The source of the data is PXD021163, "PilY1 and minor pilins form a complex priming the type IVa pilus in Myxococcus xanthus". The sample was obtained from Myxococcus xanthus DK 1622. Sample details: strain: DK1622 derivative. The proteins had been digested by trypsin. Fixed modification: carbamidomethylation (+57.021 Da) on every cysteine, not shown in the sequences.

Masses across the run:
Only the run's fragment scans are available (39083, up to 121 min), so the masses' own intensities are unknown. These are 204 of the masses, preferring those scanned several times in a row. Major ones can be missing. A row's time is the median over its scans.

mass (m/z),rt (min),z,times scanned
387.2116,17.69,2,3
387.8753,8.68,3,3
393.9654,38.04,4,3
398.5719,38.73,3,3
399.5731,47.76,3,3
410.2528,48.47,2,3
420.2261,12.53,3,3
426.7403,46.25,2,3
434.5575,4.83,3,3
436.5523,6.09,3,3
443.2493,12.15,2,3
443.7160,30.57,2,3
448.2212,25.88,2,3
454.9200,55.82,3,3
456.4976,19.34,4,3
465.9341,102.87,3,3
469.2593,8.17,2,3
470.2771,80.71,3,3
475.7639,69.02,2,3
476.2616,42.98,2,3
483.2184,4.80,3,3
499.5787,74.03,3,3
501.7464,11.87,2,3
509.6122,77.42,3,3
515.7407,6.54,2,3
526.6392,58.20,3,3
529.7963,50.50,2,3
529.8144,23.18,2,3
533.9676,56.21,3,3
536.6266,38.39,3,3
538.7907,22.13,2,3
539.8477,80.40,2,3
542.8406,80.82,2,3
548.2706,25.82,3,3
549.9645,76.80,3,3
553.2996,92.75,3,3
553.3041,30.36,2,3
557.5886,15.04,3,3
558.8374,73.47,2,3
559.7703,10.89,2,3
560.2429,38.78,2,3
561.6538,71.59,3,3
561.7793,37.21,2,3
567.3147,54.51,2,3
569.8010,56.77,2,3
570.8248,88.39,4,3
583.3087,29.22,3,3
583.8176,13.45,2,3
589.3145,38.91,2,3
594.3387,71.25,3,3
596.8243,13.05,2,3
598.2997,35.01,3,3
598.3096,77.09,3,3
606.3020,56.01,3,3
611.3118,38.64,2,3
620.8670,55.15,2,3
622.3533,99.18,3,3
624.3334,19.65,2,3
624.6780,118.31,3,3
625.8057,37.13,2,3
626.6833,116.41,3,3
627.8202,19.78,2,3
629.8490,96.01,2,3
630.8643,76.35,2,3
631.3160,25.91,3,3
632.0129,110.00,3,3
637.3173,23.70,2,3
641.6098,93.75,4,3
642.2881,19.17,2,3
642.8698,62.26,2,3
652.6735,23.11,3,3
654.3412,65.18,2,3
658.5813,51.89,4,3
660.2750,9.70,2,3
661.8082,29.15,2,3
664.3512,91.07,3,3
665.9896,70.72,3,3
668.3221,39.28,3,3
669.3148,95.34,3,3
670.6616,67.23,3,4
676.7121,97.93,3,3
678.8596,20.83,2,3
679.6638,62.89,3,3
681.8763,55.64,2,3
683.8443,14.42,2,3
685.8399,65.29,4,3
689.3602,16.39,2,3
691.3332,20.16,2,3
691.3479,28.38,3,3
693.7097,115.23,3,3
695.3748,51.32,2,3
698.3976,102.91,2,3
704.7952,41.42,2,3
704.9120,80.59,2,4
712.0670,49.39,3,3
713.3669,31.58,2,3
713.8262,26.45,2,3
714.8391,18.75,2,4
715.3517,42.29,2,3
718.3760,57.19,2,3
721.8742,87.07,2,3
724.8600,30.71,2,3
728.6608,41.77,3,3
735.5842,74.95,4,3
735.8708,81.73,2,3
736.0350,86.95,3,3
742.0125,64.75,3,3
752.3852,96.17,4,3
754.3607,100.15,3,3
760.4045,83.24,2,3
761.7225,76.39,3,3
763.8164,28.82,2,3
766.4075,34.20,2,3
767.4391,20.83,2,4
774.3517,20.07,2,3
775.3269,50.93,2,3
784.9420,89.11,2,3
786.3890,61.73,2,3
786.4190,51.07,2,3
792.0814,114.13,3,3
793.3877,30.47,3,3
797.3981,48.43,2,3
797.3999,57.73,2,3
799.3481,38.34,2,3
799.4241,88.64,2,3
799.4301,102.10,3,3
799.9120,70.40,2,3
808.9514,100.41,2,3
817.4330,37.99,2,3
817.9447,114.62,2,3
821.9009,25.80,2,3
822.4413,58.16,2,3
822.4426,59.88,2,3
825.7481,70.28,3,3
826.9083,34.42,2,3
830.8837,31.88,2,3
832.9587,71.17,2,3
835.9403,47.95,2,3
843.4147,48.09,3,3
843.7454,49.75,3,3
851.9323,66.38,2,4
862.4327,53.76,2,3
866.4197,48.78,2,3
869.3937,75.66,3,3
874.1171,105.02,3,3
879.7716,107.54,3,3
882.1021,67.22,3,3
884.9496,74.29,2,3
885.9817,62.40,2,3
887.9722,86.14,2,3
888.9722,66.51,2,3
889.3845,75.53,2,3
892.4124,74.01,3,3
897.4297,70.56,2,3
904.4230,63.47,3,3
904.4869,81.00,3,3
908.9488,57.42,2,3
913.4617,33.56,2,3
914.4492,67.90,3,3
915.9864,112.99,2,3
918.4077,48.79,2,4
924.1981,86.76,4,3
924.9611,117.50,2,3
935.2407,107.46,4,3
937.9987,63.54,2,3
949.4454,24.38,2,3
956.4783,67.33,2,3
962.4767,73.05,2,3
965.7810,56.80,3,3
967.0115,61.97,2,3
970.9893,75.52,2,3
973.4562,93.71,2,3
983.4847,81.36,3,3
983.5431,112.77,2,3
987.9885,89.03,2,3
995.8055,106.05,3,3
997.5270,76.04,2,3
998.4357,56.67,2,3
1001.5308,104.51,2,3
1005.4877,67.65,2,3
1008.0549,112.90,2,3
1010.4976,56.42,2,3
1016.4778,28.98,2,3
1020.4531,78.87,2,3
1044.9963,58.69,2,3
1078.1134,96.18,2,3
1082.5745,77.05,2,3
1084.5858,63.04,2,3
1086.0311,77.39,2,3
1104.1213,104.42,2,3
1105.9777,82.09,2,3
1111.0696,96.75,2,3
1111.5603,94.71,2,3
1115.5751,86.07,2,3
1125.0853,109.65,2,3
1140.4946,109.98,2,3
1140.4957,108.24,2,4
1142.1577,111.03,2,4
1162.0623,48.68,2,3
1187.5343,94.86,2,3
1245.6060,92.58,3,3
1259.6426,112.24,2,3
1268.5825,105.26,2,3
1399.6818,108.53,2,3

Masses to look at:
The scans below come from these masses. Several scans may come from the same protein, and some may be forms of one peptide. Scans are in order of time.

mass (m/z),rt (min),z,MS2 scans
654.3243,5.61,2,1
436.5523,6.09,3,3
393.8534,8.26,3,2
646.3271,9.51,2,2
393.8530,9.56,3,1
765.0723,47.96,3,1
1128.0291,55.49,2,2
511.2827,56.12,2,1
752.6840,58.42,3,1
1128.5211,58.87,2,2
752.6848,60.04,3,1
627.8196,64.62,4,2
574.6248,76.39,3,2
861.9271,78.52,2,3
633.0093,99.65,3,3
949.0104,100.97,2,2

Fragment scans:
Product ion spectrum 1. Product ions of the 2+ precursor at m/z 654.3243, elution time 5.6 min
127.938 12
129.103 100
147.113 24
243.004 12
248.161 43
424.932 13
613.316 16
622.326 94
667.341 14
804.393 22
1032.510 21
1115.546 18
Fragment matches:
129.103 y1-H2O
147.113 y1
248.161 y2
622.326 precursor-CH4SO^2+
667.341 y5
804.393 y6
1032.510 y8
1115.546 y9-CH4SO
Match: KM[Oxidation]LDHYQQTK - confident
Source protein: Aldehyde dehydrogenase family protein (MXAN_5040, Q1D2C8)

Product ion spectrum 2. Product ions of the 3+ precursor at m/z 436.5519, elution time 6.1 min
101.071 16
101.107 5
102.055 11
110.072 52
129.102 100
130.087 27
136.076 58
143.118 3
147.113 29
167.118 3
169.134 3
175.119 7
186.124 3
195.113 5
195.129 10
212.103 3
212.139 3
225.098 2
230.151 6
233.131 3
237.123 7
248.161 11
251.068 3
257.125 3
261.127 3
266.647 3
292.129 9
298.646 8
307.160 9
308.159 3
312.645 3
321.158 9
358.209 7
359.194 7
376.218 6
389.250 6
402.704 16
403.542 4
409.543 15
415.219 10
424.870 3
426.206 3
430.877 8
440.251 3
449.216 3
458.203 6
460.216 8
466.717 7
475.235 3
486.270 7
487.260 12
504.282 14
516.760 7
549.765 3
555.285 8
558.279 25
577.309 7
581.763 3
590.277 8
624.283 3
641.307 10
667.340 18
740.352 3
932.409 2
Same neutral mass as scan 1, at another charge and at about the same time. The peaks in common include scan 1's y1, y2 and y5.
Fragment matches:
101.071 immonium Q
101.107 a1
110.072 immonium H
129.102 y1-H2O
130.087 y1-NH3
136.076 immonium Y
147.113 y1
195.113 b3^2+
212.139 b2-CH4SO
230.151 y2-H2O
233.131 int(M[Oxidation]L-CO)
248.161 y2
257.125 int(QQ)
261.127 int(M[Oxidation]L)
292.129 int(YQ)
312.645 b5-NH3^2+
321.158 b5^2+
358.209 y3-H2O
359.194 y3-NH3
376.218 y3
402.704 y6^2+
415.219 precursor-CH4SO^3+
430.877 precursor-NH3^3+
440.251 b4-CH4SO
458.203 b7-NH3^2+
460.216 y7^2+
466.717 b7^2+
486.270 y4-H2O
504.282 y4
516.760 y8^2+
558.279 y9-CH4SO^2+
577.309 b5-CH4SO
581.763 y9-NH3^2+
590.277 y9^2+
624.283 b5-NH3
641.307 b5
667.340 y5
Match: KM[Oxidation]LDHYQQTK - confident
Source protein: Aldehyde dehydrogenase family protein (MXAN_5040, Q1D2C8)

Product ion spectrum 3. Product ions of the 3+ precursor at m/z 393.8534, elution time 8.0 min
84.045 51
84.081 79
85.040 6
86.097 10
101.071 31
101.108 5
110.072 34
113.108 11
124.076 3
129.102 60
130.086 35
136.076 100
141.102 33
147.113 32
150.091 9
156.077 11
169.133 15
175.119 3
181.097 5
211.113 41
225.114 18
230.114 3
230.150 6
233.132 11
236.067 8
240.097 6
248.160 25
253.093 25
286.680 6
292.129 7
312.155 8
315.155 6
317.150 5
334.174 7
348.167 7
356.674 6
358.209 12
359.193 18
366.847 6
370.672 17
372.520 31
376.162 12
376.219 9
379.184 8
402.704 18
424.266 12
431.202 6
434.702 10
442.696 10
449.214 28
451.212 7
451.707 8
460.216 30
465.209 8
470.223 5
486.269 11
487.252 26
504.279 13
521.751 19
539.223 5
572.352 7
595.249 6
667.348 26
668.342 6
Relative to scan 2, this peptide measures about 128.10 Da lighter. Shared peaks include scan 2's y1, y2, y3, y4, y6^2+ and y7^2+.
Fragment matches:
84.045 immonium Q-NH3
84.081 immonium K-NH3
86.097 immonium L/I
101.071 immonium Q
101.108 immonium K
110.072 immonium H
129.102 y1-H2O
130.086 y1-NH3
136.076 immonium Y
147.113 y1
230.150 y2-H2O
233.132 a2
248.160 y2
312.155 b3-CH4SO
334.174 y5^2+
358.209 y3-H2O
359.193 y3-NH3
372.520 precursor-CH4SO^3+
376.219 y3
402.704 y6^2+
449.214 b4-CH4SO
451.212 y7-H2O^2+
451.707 y7-NH3^2+
460.216 y7^2+
486.269 y4-H2O
487.252 y4-NH3
504.279 y4
Match: M[Oxidation]LDHYQQTK - confident
Source protein: Aldehyde dehydrogenase family protein (MXAN_5040, Q1D2C8)

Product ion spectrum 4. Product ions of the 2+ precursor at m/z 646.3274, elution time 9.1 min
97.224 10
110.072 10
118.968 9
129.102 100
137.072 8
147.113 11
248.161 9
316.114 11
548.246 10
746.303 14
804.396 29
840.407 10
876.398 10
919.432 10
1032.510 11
Relative to scan 1, the neutral mass is about 15.99 Da lighter. Shared peaks include scan 1's y1, y2, y6 and y8.
Fragment matches:
110.072 immonium H
129.102 y1-H2O
147.113 y1
248.161 y2
804.396 y6
919.432 y7
1032.510 y8
Match: KMLDHYQQTK - confident
Source protein: Aldehyde dehydrogenase family protein (MXAN_5040, Q1D2C8)

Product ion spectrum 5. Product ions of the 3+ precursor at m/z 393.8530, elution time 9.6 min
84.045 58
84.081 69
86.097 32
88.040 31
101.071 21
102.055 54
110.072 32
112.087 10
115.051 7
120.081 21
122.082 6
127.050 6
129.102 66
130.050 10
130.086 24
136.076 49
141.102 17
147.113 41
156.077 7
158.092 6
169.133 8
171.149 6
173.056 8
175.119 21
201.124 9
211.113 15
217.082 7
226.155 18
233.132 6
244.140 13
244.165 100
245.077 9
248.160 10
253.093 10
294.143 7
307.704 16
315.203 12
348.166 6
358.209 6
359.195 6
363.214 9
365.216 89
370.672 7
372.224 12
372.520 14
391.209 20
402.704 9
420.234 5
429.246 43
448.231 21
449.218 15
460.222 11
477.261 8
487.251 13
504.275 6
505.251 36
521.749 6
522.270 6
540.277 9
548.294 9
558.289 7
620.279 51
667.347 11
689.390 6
Same precursor as scan 3, but 2 min later. Recurring here: that scan's y1, y2, y4, y6^2+ and y7^2+.
Fragment matches:
84.045 immonium Q-NH3
84.081 immonium K-NH3
86.097 immonium L/I
88.040 immonium D
101.071 immonium Q
110.072 immonium H
129.102 y1-H2O
130.086 y1-NH3
136.076 immonium Y
147.113 y1
233.132 a2
248.160 y2
358.209 y3-H2O
359.195 y3-NH3
372.520 precursor-CH4SO^3+
402.704 y6^2+
449.218 b4-CH4SO
460.222 y7^2+
487.251 y4-NH3
504.275 y4
667.347 y5
Match: M[Oxidation]LDHYQQTK - confident
Source protein: Aldehyde dehydrogenase family protein (MXAN_5040, Q1D2C8)

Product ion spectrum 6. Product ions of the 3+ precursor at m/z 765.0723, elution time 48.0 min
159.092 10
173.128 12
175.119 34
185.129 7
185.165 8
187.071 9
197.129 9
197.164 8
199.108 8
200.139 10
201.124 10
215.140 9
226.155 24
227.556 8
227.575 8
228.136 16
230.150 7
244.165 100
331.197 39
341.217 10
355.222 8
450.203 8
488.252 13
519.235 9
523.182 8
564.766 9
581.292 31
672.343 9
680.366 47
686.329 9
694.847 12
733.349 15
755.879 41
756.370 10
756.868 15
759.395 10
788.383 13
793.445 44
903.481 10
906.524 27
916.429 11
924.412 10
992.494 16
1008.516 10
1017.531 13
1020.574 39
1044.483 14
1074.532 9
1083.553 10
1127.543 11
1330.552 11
Fragment matches:
200.139 int(NL-CO)
226.155 y2-H2O
228.136 int(NL)
230.150 int(TK)
244.165 y2
331.197 y3
341.217 int(NLL)
355.222 b3-H2O
450.203 b7-NH3^2+
488.252 b4
564.766 b9-NH3^2+
581.292 y5
680.366 y6
759.395 precursor-NH3^3+
788.383 b6
793.445 y7
903.481 y15^2+
906.524 y8
916.429 b7
1008.516 y17-H2O^2+
1017.531 y17^2+
1020.574 y9
1044.483 b8
1074.532 y18-NH3^2+
1127.543 b9-H2O
Match: KMLDHYQQTKNLLVSYSPK - confident
Source protein: Aldehyde dehydrogenase family protein (MXAN_5040, Q1D2C8)

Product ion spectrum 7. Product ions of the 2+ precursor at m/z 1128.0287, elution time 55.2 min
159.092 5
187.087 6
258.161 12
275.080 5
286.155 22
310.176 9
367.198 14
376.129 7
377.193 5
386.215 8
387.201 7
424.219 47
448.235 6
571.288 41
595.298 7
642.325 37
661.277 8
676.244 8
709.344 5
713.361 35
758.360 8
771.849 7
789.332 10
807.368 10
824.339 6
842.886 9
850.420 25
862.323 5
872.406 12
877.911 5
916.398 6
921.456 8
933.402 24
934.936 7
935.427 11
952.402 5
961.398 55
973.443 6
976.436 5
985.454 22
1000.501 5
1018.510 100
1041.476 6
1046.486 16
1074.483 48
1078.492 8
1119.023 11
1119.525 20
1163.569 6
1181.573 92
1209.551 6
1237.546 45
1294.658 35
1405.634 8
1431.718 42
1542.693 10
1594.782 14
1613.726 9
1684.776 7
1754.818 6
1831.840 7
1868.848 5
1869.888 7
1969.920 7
Fragment matches:
159.092 immonium W
258.161 a2
275.080 int(NC)
286.155 b2
310.176 y2
367.198 y3
376.129 int(TNC)
377.193 int(PAHA)
387.201 b3
424.219 y4
571.288 y5
595.298 int(PAHAAF)
642.325 y6
661.277 b5
713.361 y7
771.849 b12^2+
807.368 b13^2+
824.339 b6
842.886 b14^2+
850.420 y8
877.911 y15^2+
921.456 y9
933.402 a7
934.936 y16^2+
961.398 b7
973.443 b17^2+
985.454 y17^2+
1018.510 y10
1046.486 a8
1074.483 b8
1078.492 y18^2+
1119.023 precursor-H2O^2+
1119.525 precursor-H2O^2+ M+1
1181.573 y11
1209.551 a9
1237.546 b9
1294.658 y12
1405.634 b11
1431.718 y13
1542.693 b12
1594.782 y14
1613.726 b13
1684.776 b14
1754.818 y15
1831.840 b15
1868.848 y16
Match: VWTNCYHIYPAHAAFGGYK - confident
Source protein: Aldehyde dehydrogenase family protein (MXAN_5040, Q1D2C8)

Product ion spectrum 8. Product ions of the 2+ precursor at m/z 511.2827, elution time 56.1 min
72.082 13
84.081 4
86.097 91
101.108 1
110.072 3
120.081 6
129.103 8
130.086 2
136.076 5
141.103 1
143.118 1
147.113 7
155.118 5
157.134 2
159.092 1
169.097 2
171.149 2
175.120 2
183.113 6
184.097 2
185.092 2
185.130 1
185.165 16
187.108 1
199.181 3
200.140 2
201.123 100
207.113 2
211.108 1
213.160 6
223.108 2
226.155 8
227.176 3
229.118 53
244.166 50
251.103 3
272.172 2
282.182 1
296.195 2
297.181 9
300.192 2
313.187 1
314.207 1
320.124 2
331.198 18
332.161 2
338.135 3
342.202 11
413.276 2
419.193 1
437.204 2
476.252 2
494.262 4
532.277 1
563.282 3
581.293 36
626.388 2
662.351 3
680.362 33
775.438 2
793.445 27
Against scan 6, the neutral mass is about 1271.64 Da lighter. Shared peaks include that scan's y2, y3, y5, y6 and y7.
Fragment matches:
72.082 immonium V
84.081 immonium K-NH3
86.097 immonium L/I
101.108 immonium K
129.103 y1-H2O
130.086 y1-NH3
136.076 immonium Y
147.113 y1
169.097 int(VS-H2O)
185.092 int(SP)
185.165 int(LV-CO)
187.108 int(VS)
199.181 int(LL-CO)
201.123 a2
211.108 b2-H2O
213.160 int(LV)
223.108 int(SY-CO)
226.155 y2-H2O
227.176 int(LL)
229.118 b2
244.166 y2
251.103 int(SY)
282.182 int(LVS-H2O)
300.192 int(LVS)
313.187 y3-H2O
314.207 a3
320.124 int(SYS-H2O)
331.198 y3
338.135 int(SYS)
342.202 b3
413.276 int(LLVS)
437.204 int(VSYS)
476.252 y4-H2O
494.262 y4
563.282 y5-H2O
581.293 y5
662.351 y6-H2O
680.362 y6
775.438 y7-H2O
793.445 y7
Match: N[Deamidated]LLVSYSPK - confident
Source protein: Aldehyde dehydrogenase family protein (MXAN_5040, Q1D2C8)

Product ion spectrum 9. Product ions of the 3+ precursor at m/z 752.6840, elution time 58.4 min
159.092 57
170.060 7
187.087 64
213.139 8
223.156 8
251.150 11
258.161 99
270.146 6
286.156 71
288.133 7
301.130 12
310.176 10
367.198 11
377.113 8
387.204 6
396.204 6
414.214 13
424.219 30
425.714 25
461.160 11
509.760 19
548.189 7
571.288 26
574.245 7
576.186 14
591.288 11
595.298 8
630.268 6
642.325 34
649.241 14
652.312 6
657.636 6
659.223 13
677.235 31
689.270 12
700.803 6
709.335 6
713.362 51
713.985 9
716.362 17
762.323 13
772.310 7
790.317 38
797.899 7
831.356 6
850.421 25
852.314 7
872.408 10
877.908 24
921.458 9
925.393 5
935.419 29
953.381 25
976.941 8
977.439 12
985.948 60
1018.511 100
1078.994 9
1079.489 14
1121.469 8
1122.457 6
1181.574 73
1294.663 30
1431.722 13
Relative to scan 7, this peptide measures about 0.99 Da heavier. The peaks in common include that scan's y7, y8, y9, y10, y11, y12, y13 and y15^2+. Shifted by that mass, divided by the ion's charge: that scan's y16^2+ to 935.419, y17^2+ to 985.948, y18^2+ to 1078.994.
Fragment matches:
159.092 immonium W
223.156 int(HI-CO)
251.150 int(HI)
258.161 a2
286.156 b2
288.133 int(WT)
301.130 int(YH)
310.176 y2
367.198 y3
377.113 int(TN[Deamidated]C)
387.204 b3
414.214 int(YHI)
424.219 y4
425.714 y8^2+
461.160 int(CYH)
509.760 y10^2+
571.288 y5
574.245 int(CYHI)
576.186 int(N[Deamidated]CYH)
591.288 y11^2+
595.298 int(PAHAAF)
642.325 y6
657.636 y17^3+
713.362 y7
716.362 y13^2+
797.899 y14^2+
850.421 y8
877.908 y15^2+
921.458 y9
935.419 y16^2+
976.941 y17-H2O^2+
977.439 y17-NH3^2+
985.948 y17^2+
1018.511 y10
1078.994 y18^2+
1079.489 y18^2+ M+1
1181.574 y11
1294.663 y12
1431.722 y13
Match: VWTN[Deamidated]CYHIYPAHAAFGGYK - confident
Source protein: Aldehyde dehydrogenase family protein (MXAN_5040, Q1D2C8)

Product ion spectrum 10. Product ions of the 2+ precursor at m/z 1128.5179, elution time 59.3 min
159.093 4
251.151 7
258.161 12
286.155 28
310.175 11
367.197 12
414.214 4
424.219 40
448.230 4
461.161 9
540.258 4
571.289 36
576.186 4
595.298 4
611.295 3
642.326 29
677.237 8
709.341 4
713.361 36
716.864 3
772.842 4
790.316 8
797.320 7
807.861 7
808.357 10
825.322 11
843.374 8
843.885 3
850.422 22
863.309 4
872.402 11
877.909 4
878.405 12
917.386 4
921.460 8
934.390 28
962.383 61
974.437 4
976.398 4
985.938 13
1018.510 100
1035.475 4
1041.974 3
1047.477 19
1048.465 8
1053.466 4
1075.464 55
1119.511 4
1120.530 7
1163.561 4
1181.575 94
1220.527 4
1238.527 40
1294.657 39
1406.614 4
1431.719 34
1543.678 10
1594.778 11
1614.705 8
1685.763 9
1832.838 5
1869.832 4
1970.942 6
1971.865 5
The same neutral mass as scan 9, in a different charge state. Recurring here: that scan's y8, y9, y10, y11, y12, y13, y15^2+ and y17^2+.
Fragment matches:
159.093 immonium W
251.151 int(HI)
258.161 a2
286.155 b2
310.175 y2
367.197 y3
414.214 int(YHI)
424.219 y4
448.230 int(PAHAA)
461.161 int(CYH)
571.289 y5
576.186 int(N[Deamidated]CYH)
595.298 int(PAHAAF)
642.326 y6
713.361 y7
807.861 b13^2+
808.357 b13^2+ M+1
825.322 b6
843.374 b14^2+
850.422 y8
877.909 y15^2+
921.460 y9
934.390 a7
962.383 b7
985.938 y17^2+
1018.510 y10
1047.477 a8
1075.464 b8
1119.511 precursor-H2O^2+
1181.575 y11
1220.527 b9-H2O
1238.527 b9
1294.657 y12
1406.614 b11
1431.719 y13
1543.678 b12
1594.778 y14
1614.705 b13
1685.763 b14
1832.838 b15
1869.832 y16
Match: VWTN[Deamidated]CYHIYPAHAAFGGYK - confident
Source protein: Aldehyde dehydrogenase family protein (MXAN_5040, Q1D2C8)

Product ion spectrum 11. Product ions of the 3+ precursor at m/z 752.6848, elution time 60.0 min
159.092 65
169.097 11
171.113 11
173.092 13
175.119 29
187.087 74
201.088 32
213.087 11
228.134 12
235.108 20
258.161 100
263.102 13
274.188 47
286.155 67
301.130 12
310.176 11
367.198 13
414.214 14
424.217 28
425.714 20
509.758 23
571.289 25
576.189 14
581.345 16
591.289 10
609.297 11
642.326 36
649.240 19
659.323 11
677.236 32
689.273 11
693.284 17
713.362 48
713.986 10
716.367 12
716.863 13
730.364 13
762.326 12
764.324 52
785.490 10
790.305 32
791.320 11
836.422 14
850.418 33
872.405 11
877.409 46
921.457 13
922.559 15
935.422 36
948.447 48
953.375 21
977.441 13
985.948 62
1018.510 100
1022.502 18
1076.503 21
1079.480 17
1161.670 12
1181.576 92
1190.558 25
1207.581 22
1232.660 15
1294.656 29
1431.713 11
Same precursor as scan 9, but 2 min later. The peaks in common include scan 9's y10^2+, y11, y11^2+, y12, y13, y13^2+, y16^2+ and y17^2+.
Fragment matches:
159.092 immonium W
169.097 int(PA)
258.161 a2
286.155 b2
301.130 int(YH)
310.176 y2
367.198 y3
414.214 int(YHI)
424.217 y4
425.714 y8^2+
509.758 y10^2+
571.289 y5
576.189 int(N[Deamidated]CYH)
591.289 y11^2+
642.326 y6
713.362 y7
716.367 y13^2+
716.863 y13^2+ M+1
850.418 y8
921.457 y9
935.422 y16^2+
977.441 y17-NH3^2+
985.948 y17^2+
1018.510 y10
1181.576 y11
1294.656 y12
1431.713 y13
Match: VWTN[Deamidated]CYHIYPAHAAFGGYK - fairly confident
Source protein: Aldehyde dehydrogenase family protein (MXAN_5040, Q1D2C8)

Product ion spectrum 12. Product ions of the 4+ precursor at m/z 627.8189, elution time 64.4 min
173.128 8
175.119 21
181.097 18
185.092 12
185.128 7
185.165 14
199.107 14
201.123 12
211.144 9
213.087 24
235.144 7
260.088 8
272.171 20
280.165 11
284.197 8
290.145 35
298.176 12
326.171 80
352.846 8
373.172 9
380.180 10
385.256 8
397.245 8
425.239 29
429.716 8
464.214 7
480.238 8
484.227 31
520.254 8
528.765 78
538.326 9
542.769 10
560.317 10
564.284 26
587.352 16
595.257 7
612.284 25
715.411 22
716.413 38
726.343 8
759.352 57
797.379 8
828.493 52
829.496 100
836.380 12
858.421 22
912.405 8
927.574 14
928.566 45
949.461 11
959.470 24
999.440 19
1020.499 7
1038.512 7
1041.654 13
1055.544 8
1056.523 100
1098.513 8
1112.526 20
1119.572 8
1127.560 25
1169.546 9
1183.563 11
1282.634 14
Fragment matches:
173.128 int(LS-CO)
175.119 y1
181.097 int(PT-H2O)
185.128 int(AL)
199.107 int(PT)
201.123 int(LS)
260.088 int(SGD)
280.165 int(PTV-H2O)
284.197 b3
290.145 y2
298.176 int(PTV)
352.846 y9^3+
373.172 int(LSGD)
380.180 y6^2+
429.716 y7^2+
464.214 int(KDGY)
480.238 y8^2+
484.227 y4
520.254 y9-NH3^2+
528.765 y9^2+
564.284 y10^2+
595.257 y5-NH3
612.284 y5
759.352 y6
858.421 y7
959.470 y8
1038.512 y9-H2O
1056.523 y9
1119.572 b11
1127.560 y10
1282.634 b12
Match: VALSGDLKDGYYVAPTVFQGHN[Deamidated]R - confident
Source protein: Aldehyde dehydrogenase family protein (MXAN_5040, Q1D2C8)

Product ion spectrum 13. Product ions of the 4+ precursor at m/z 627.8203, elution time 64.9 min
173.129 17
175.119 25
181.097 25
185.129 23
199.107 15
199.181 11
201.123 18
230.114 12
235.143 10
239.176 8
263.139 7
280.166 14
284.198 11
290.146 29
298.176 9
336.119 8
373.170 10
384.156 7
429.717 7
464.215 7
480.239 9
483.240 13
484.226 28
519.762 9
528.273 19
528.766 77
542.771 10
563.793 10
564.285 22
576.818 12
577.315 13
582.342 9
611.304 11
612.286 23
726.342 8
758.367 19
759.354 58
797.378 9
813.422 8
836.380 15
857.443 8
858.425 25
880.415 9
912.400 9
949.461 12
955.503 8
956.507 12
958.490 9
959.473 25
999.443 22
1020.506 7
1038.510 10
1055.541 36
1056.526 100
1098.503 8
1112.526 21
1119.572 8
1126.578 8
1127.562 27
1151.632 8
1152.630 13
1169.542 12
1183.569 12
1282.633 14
The same precursor as scan 12. The peaks in common include that scan's y7, y7^2+, y8, y8^2+, y9, y9^2+, y10 and y10^2+.
Fragment matches:
173.129 int(LS-CO)
175.119 y1
181.097 int(PT-H2O)
185.129 int(AL)
199.107 int(PT)
201.123 int(LS)
235.143 int(YV-CO)
263.139 int(YV)
280.166 int(PTV-H2O)
284.198 b3
290.146 y2
298.176 int(PTV)
336.119 int(DGY)
373.170 int(LSGD)
384.156 int(GYY)
429.717 y7^2+
464.215 int(KDGY)
480.239 y8^2+
484.226 y4
519.762 y9-H2O^2+
528.766 y9^2+
564.285 y10^2+
612.286 y5
759.354 y6
858.425 y7
956.507 b10
959.473 y8
1038.510 y9-H2O
1056.526 y9
1119.572 b11
1127.562 y10
1282.633 b12
Match: VALSGDLKDGYYVAPTVFQGHN[Deamidated]R - confident
Source protein: Aldehyde dehydrogenase family protein (MXAN_5040, Q1D2C8)

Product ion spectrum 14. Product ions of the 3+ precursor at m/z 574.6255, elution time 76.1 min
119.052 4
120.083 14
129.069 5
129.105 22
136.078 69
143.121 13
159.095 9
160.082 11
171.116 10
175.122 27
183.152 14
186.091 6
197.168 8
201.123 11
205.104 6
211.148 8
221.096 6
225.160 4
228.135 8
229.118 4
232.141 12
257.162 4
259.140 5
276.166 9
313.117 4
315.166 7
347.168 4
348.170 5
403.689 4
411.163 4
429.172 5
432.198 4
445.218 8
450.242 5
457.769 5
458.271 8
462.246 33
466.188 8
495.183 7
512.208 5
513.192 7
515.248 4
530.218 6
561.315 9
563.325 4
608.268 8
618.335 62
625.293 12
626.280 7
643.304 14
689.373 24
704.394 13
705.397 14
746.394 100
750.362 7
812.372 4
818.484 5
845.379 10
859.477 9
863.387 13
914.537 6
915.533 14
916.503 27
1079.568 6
Fragment matches:
228.135 int(GLG)
259.140 y2-NH3
276.166 y2
411.163 b4-H2O
429.172 b4
445.218 y3-NH3
450.242 y9-NH3^2+
462.246 y3
512.208 b5-H2O
513.192 b5-NH3
530.218 b5
561.315 y4
618.335 y5
625.293 b6-H2O
626.280 b6-NH3
643.304 b6
689.373 y6
746.394 y7
845.379 b8-H2O
859.477 y8
863.387 b8
916.503 y9
1079.568 y10
Match: QANDTLYGLGAGVWTR - confident
Source protein: Aldehyde dehydrogenase family protein (MXAN_5040, Q1D2C8)

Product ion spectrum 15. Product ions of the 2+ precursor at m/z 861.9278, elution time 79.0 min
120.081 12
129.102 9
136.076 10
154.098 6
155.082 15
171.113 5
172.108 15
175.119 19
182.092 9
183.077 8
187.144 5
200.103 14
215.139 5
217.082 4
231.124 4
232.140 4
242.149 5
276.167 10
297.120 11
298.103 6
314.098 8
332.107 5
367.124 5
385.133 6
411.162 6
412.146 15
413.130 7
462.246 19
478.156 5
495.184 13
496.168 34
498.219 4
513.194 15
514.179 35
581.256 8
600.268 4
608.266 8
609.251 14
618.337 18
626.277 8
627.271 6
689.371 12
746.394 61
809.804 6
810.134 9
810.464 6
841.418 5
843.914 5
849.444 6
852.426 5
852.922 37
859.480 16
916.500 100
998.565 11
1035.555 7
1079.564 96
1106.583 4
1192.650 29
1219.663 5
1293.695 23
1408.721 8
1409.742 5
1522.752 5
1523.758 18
Compared with scan 14, the neutral mass is about 0.99 Da heavier. Recurring here: that scan's y2, y3, y5, y6, y7, y8, y9 and y10.
Fragment matches:
136.076 immonium Y
171.113 int(GL)
172.108 a2
175.119 y1
182.092 b2-H2O
183.077 b2-NH3
187.144 int(TL-CO)
200.103 b2
215.139 int(TL)
217.082 int(DT)
242.149 int(LGA)
276.167 y2
297.120 b3-H2O
298.103 b3-NH3
314.098 int(N[Deamidated]DT-H2O)
332.107 int(N[Deamidated]DT)
412.146 b4-H2O
413.130 b4-NH3
462.246 y3
513.194 b5-H2O
514.179 b5-NH3
618.337 y5
626.277 b6-H2O
689.371 y6
746.394 y7
852.922 precursor-H2O^2+
859.480 y8
916.500 y9
1079.564 y10
1192.650 y11
1293.695 y12
1408.721 y13
1523.758 y14
Match: QAN[Deamidated]DTLYGLGAGVWTR - confident
Source protein: Aldehyde dehydrogenase family protein (MXAN_5040, Q1D2C8)

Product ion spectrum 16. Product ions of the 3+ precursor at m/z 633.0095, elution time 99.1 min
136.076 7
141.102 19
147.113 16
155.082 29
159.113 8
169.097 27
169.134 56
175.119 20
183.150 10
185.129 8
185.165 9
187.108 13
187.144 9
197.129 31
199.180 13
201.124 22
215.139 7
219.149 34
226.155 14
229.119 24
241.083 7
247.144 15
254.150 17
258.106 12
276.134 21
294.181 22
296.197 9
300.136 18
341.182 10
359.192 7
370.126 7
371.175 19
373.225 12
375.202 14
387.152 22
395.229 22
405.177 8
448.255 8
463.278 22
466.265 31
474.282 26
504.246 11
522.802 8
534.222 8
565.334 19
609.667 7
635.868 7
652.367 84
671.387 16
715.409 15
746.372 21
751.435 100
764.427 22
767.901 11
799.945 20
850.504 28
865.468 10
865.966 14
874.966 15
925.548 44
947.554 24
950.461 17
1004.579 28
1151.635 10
Fragment matches:
147.113 y1
155.082 int(GP)
159.113 int(VS-CO)
169.097 int(VS-H2O)
169.134 int(PV-CO)
187.108 int(VS)
197.129 int(PV)
219.149 a2
247.144 b2
254.150 int(GPV)
258.106 int(QE)
276.134 int(FQ)
294.181 y2
296.197 int(PVV)
359.192 int(SVAT)
375.202 b3
387.152 int(QEE)
395.229 y3
405.177 int(FQE)
448.255 y4-H2O
466.265 y4
474.282 y9^2+
504.246 b4
534.222 int(FQEE)
565.334 y5
652.367 y6
746.372 b6
751.435 y7
850.504 y8
947.554 y9
950.461 b8
1004.579 y10
Match: VFQEEIFGPVVSVATFK - confident
Source protein: Aldehyde dehydrogenase family protein (MXAN_5040, Q1D2C8)

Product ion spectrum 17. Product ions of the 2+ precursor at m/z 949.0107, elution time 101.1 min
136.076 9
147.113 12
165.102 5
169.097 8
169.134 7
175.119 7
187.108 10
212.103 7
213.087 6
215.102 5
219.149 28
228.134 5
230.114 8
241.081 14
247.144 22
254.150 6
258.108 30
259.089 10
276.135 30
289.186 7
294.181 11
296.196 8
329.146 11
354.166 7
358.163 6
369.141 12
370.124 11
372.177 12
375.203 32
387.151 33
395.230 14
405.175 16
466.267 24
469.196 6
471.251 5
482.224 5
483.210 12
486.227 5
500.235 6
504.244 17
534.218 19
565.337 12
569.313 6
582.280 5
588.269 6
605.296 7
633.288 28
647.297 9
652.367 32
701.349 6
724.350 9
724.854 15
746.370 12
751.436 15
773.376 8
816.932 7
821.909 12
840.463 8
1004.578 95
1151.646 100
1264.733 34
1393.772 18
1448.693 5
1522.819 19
Same neutral mass as scan 16, in a different charge state, but 2 min later. Recurring here: that scan's y1, y2, y3, y4, y5, y6, y7 and y10.
Fragment matches:
147.113 y1
169.097 int(VS-H2O)
187.108 int(VS)
219.149 a2
230.114 int(QE-CO)
247.144 b2
254.150 int(GPV)
258.108 int(QE)
276.135 int(FQ)
294.181 y2
296.196 int(PVV)
354.166 int(EEI-H2O)
369.141 int(QEE-H2O)
372.177 int(EEI)
375.203 b3
387.151 int(QEE)
395.230 y3
405.175 int(FQE)
466.267 y4
500.235 int(QEEI)
504.244 b4
534.218 int(FQEE)
565.337 y5
605.296 a5
633.288 b5
652.367 y6
746.370 b6
751.436 y7
816.932 y15-H2O^2+
1004.578 y10
1151.646 y11
1264.733 y12
1393.772 y13
1522.819 y14
Match: VFQEEIFGPVVSVATFK - confident
Source protein: Aldehyde dehydrogenase family protein (MXAN_5040, Q1D2C8)

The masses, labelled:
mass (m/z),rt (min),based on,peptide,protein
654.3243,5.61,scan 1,KM[Oxidation]LDHYQQTK,Aldehyde dehydrogenase family protein (Q1D2C8)
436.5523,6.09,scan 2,KM[Oxidation]LDHYQQTK,Aldehyde dehydrogenase family protein (Q1D2C8)
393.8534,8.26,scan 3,M[Oxidation]LDHYQQTK,Aldehyde dehydrogenase family protein (Q1D2C8)
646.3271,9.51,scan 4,KMLDHYQQTK,Aldehyde dehydrogenase family protein (Q1D2C8)
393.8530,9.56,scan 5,M[Oxidation]LDHYQQTK,Aldehyde dehydrogenase family protein (Q1D2C8)
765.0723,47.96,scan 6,KMLDHYQQTKNLLVSYSPK,Aldehyde dehydrogenase family protein (Q1D2C8)
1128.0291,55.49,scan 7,VWTNCYHIYPAHAAFGGYK,Aldehyde dehydrogenase family protein (Q1D2C8)
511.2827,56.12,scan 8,N[Deamidated]LLVSYSPK,Aldehyde dehydrogenase family protein (Q1D2C8)
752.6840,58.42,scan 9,VWTN[Deamidated]CYHIYPAHAAFGGYK,Aldehyde dehydrogenase family protein (Q1D2C8)
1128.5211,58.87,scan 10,VWTN[Deamidated]CYHIYPAHAAFGGYK,Aldehyde dehydrogenase family protein (Q1D2C8)
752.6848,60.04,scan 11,VWTN[Deamidated]CYHIYPAHAAFGGYK,Aldehyde dehydrogenase family protein (Q1D2C8)
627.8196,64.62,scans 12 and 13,VALSGDLKDGYYVAPTVFQGHN[Deamidated]R,Aldehyde dehydrogenase family protein (Q1D2C8)
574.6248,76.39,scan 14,QANDTLYGLGAGVWTR,Aldehyde dehydrogenase family protein (Q1D2C8)
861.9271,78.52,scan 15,QAN[Deamidated]DTLYGLGAGVWTR,Aldehyde dehydrogenase family protein (Q1D2C8)
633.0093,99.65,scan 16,VFQEEIFGPVVSVATFK,Aldehyde dehydrogenase family protein (Q1D2C8)
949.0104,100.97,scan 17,VFQEEIFGPVVSVATFK,Aldehyde dehydrogenase family protein (Q1D2C8)

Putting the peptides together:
- Scans 1, 2, 3, 4, 5, 6, 7, 8, 9, 10, 11, 12, 13, 14, 15, 16 and 17: 8 peptides of Aldehyde dehydrogenase family protein (MXAN_5040, Q1D2C8). These scans cover residues 373-395, 398-414, 422-437, 454-472 and 483-501 of its 506 residues.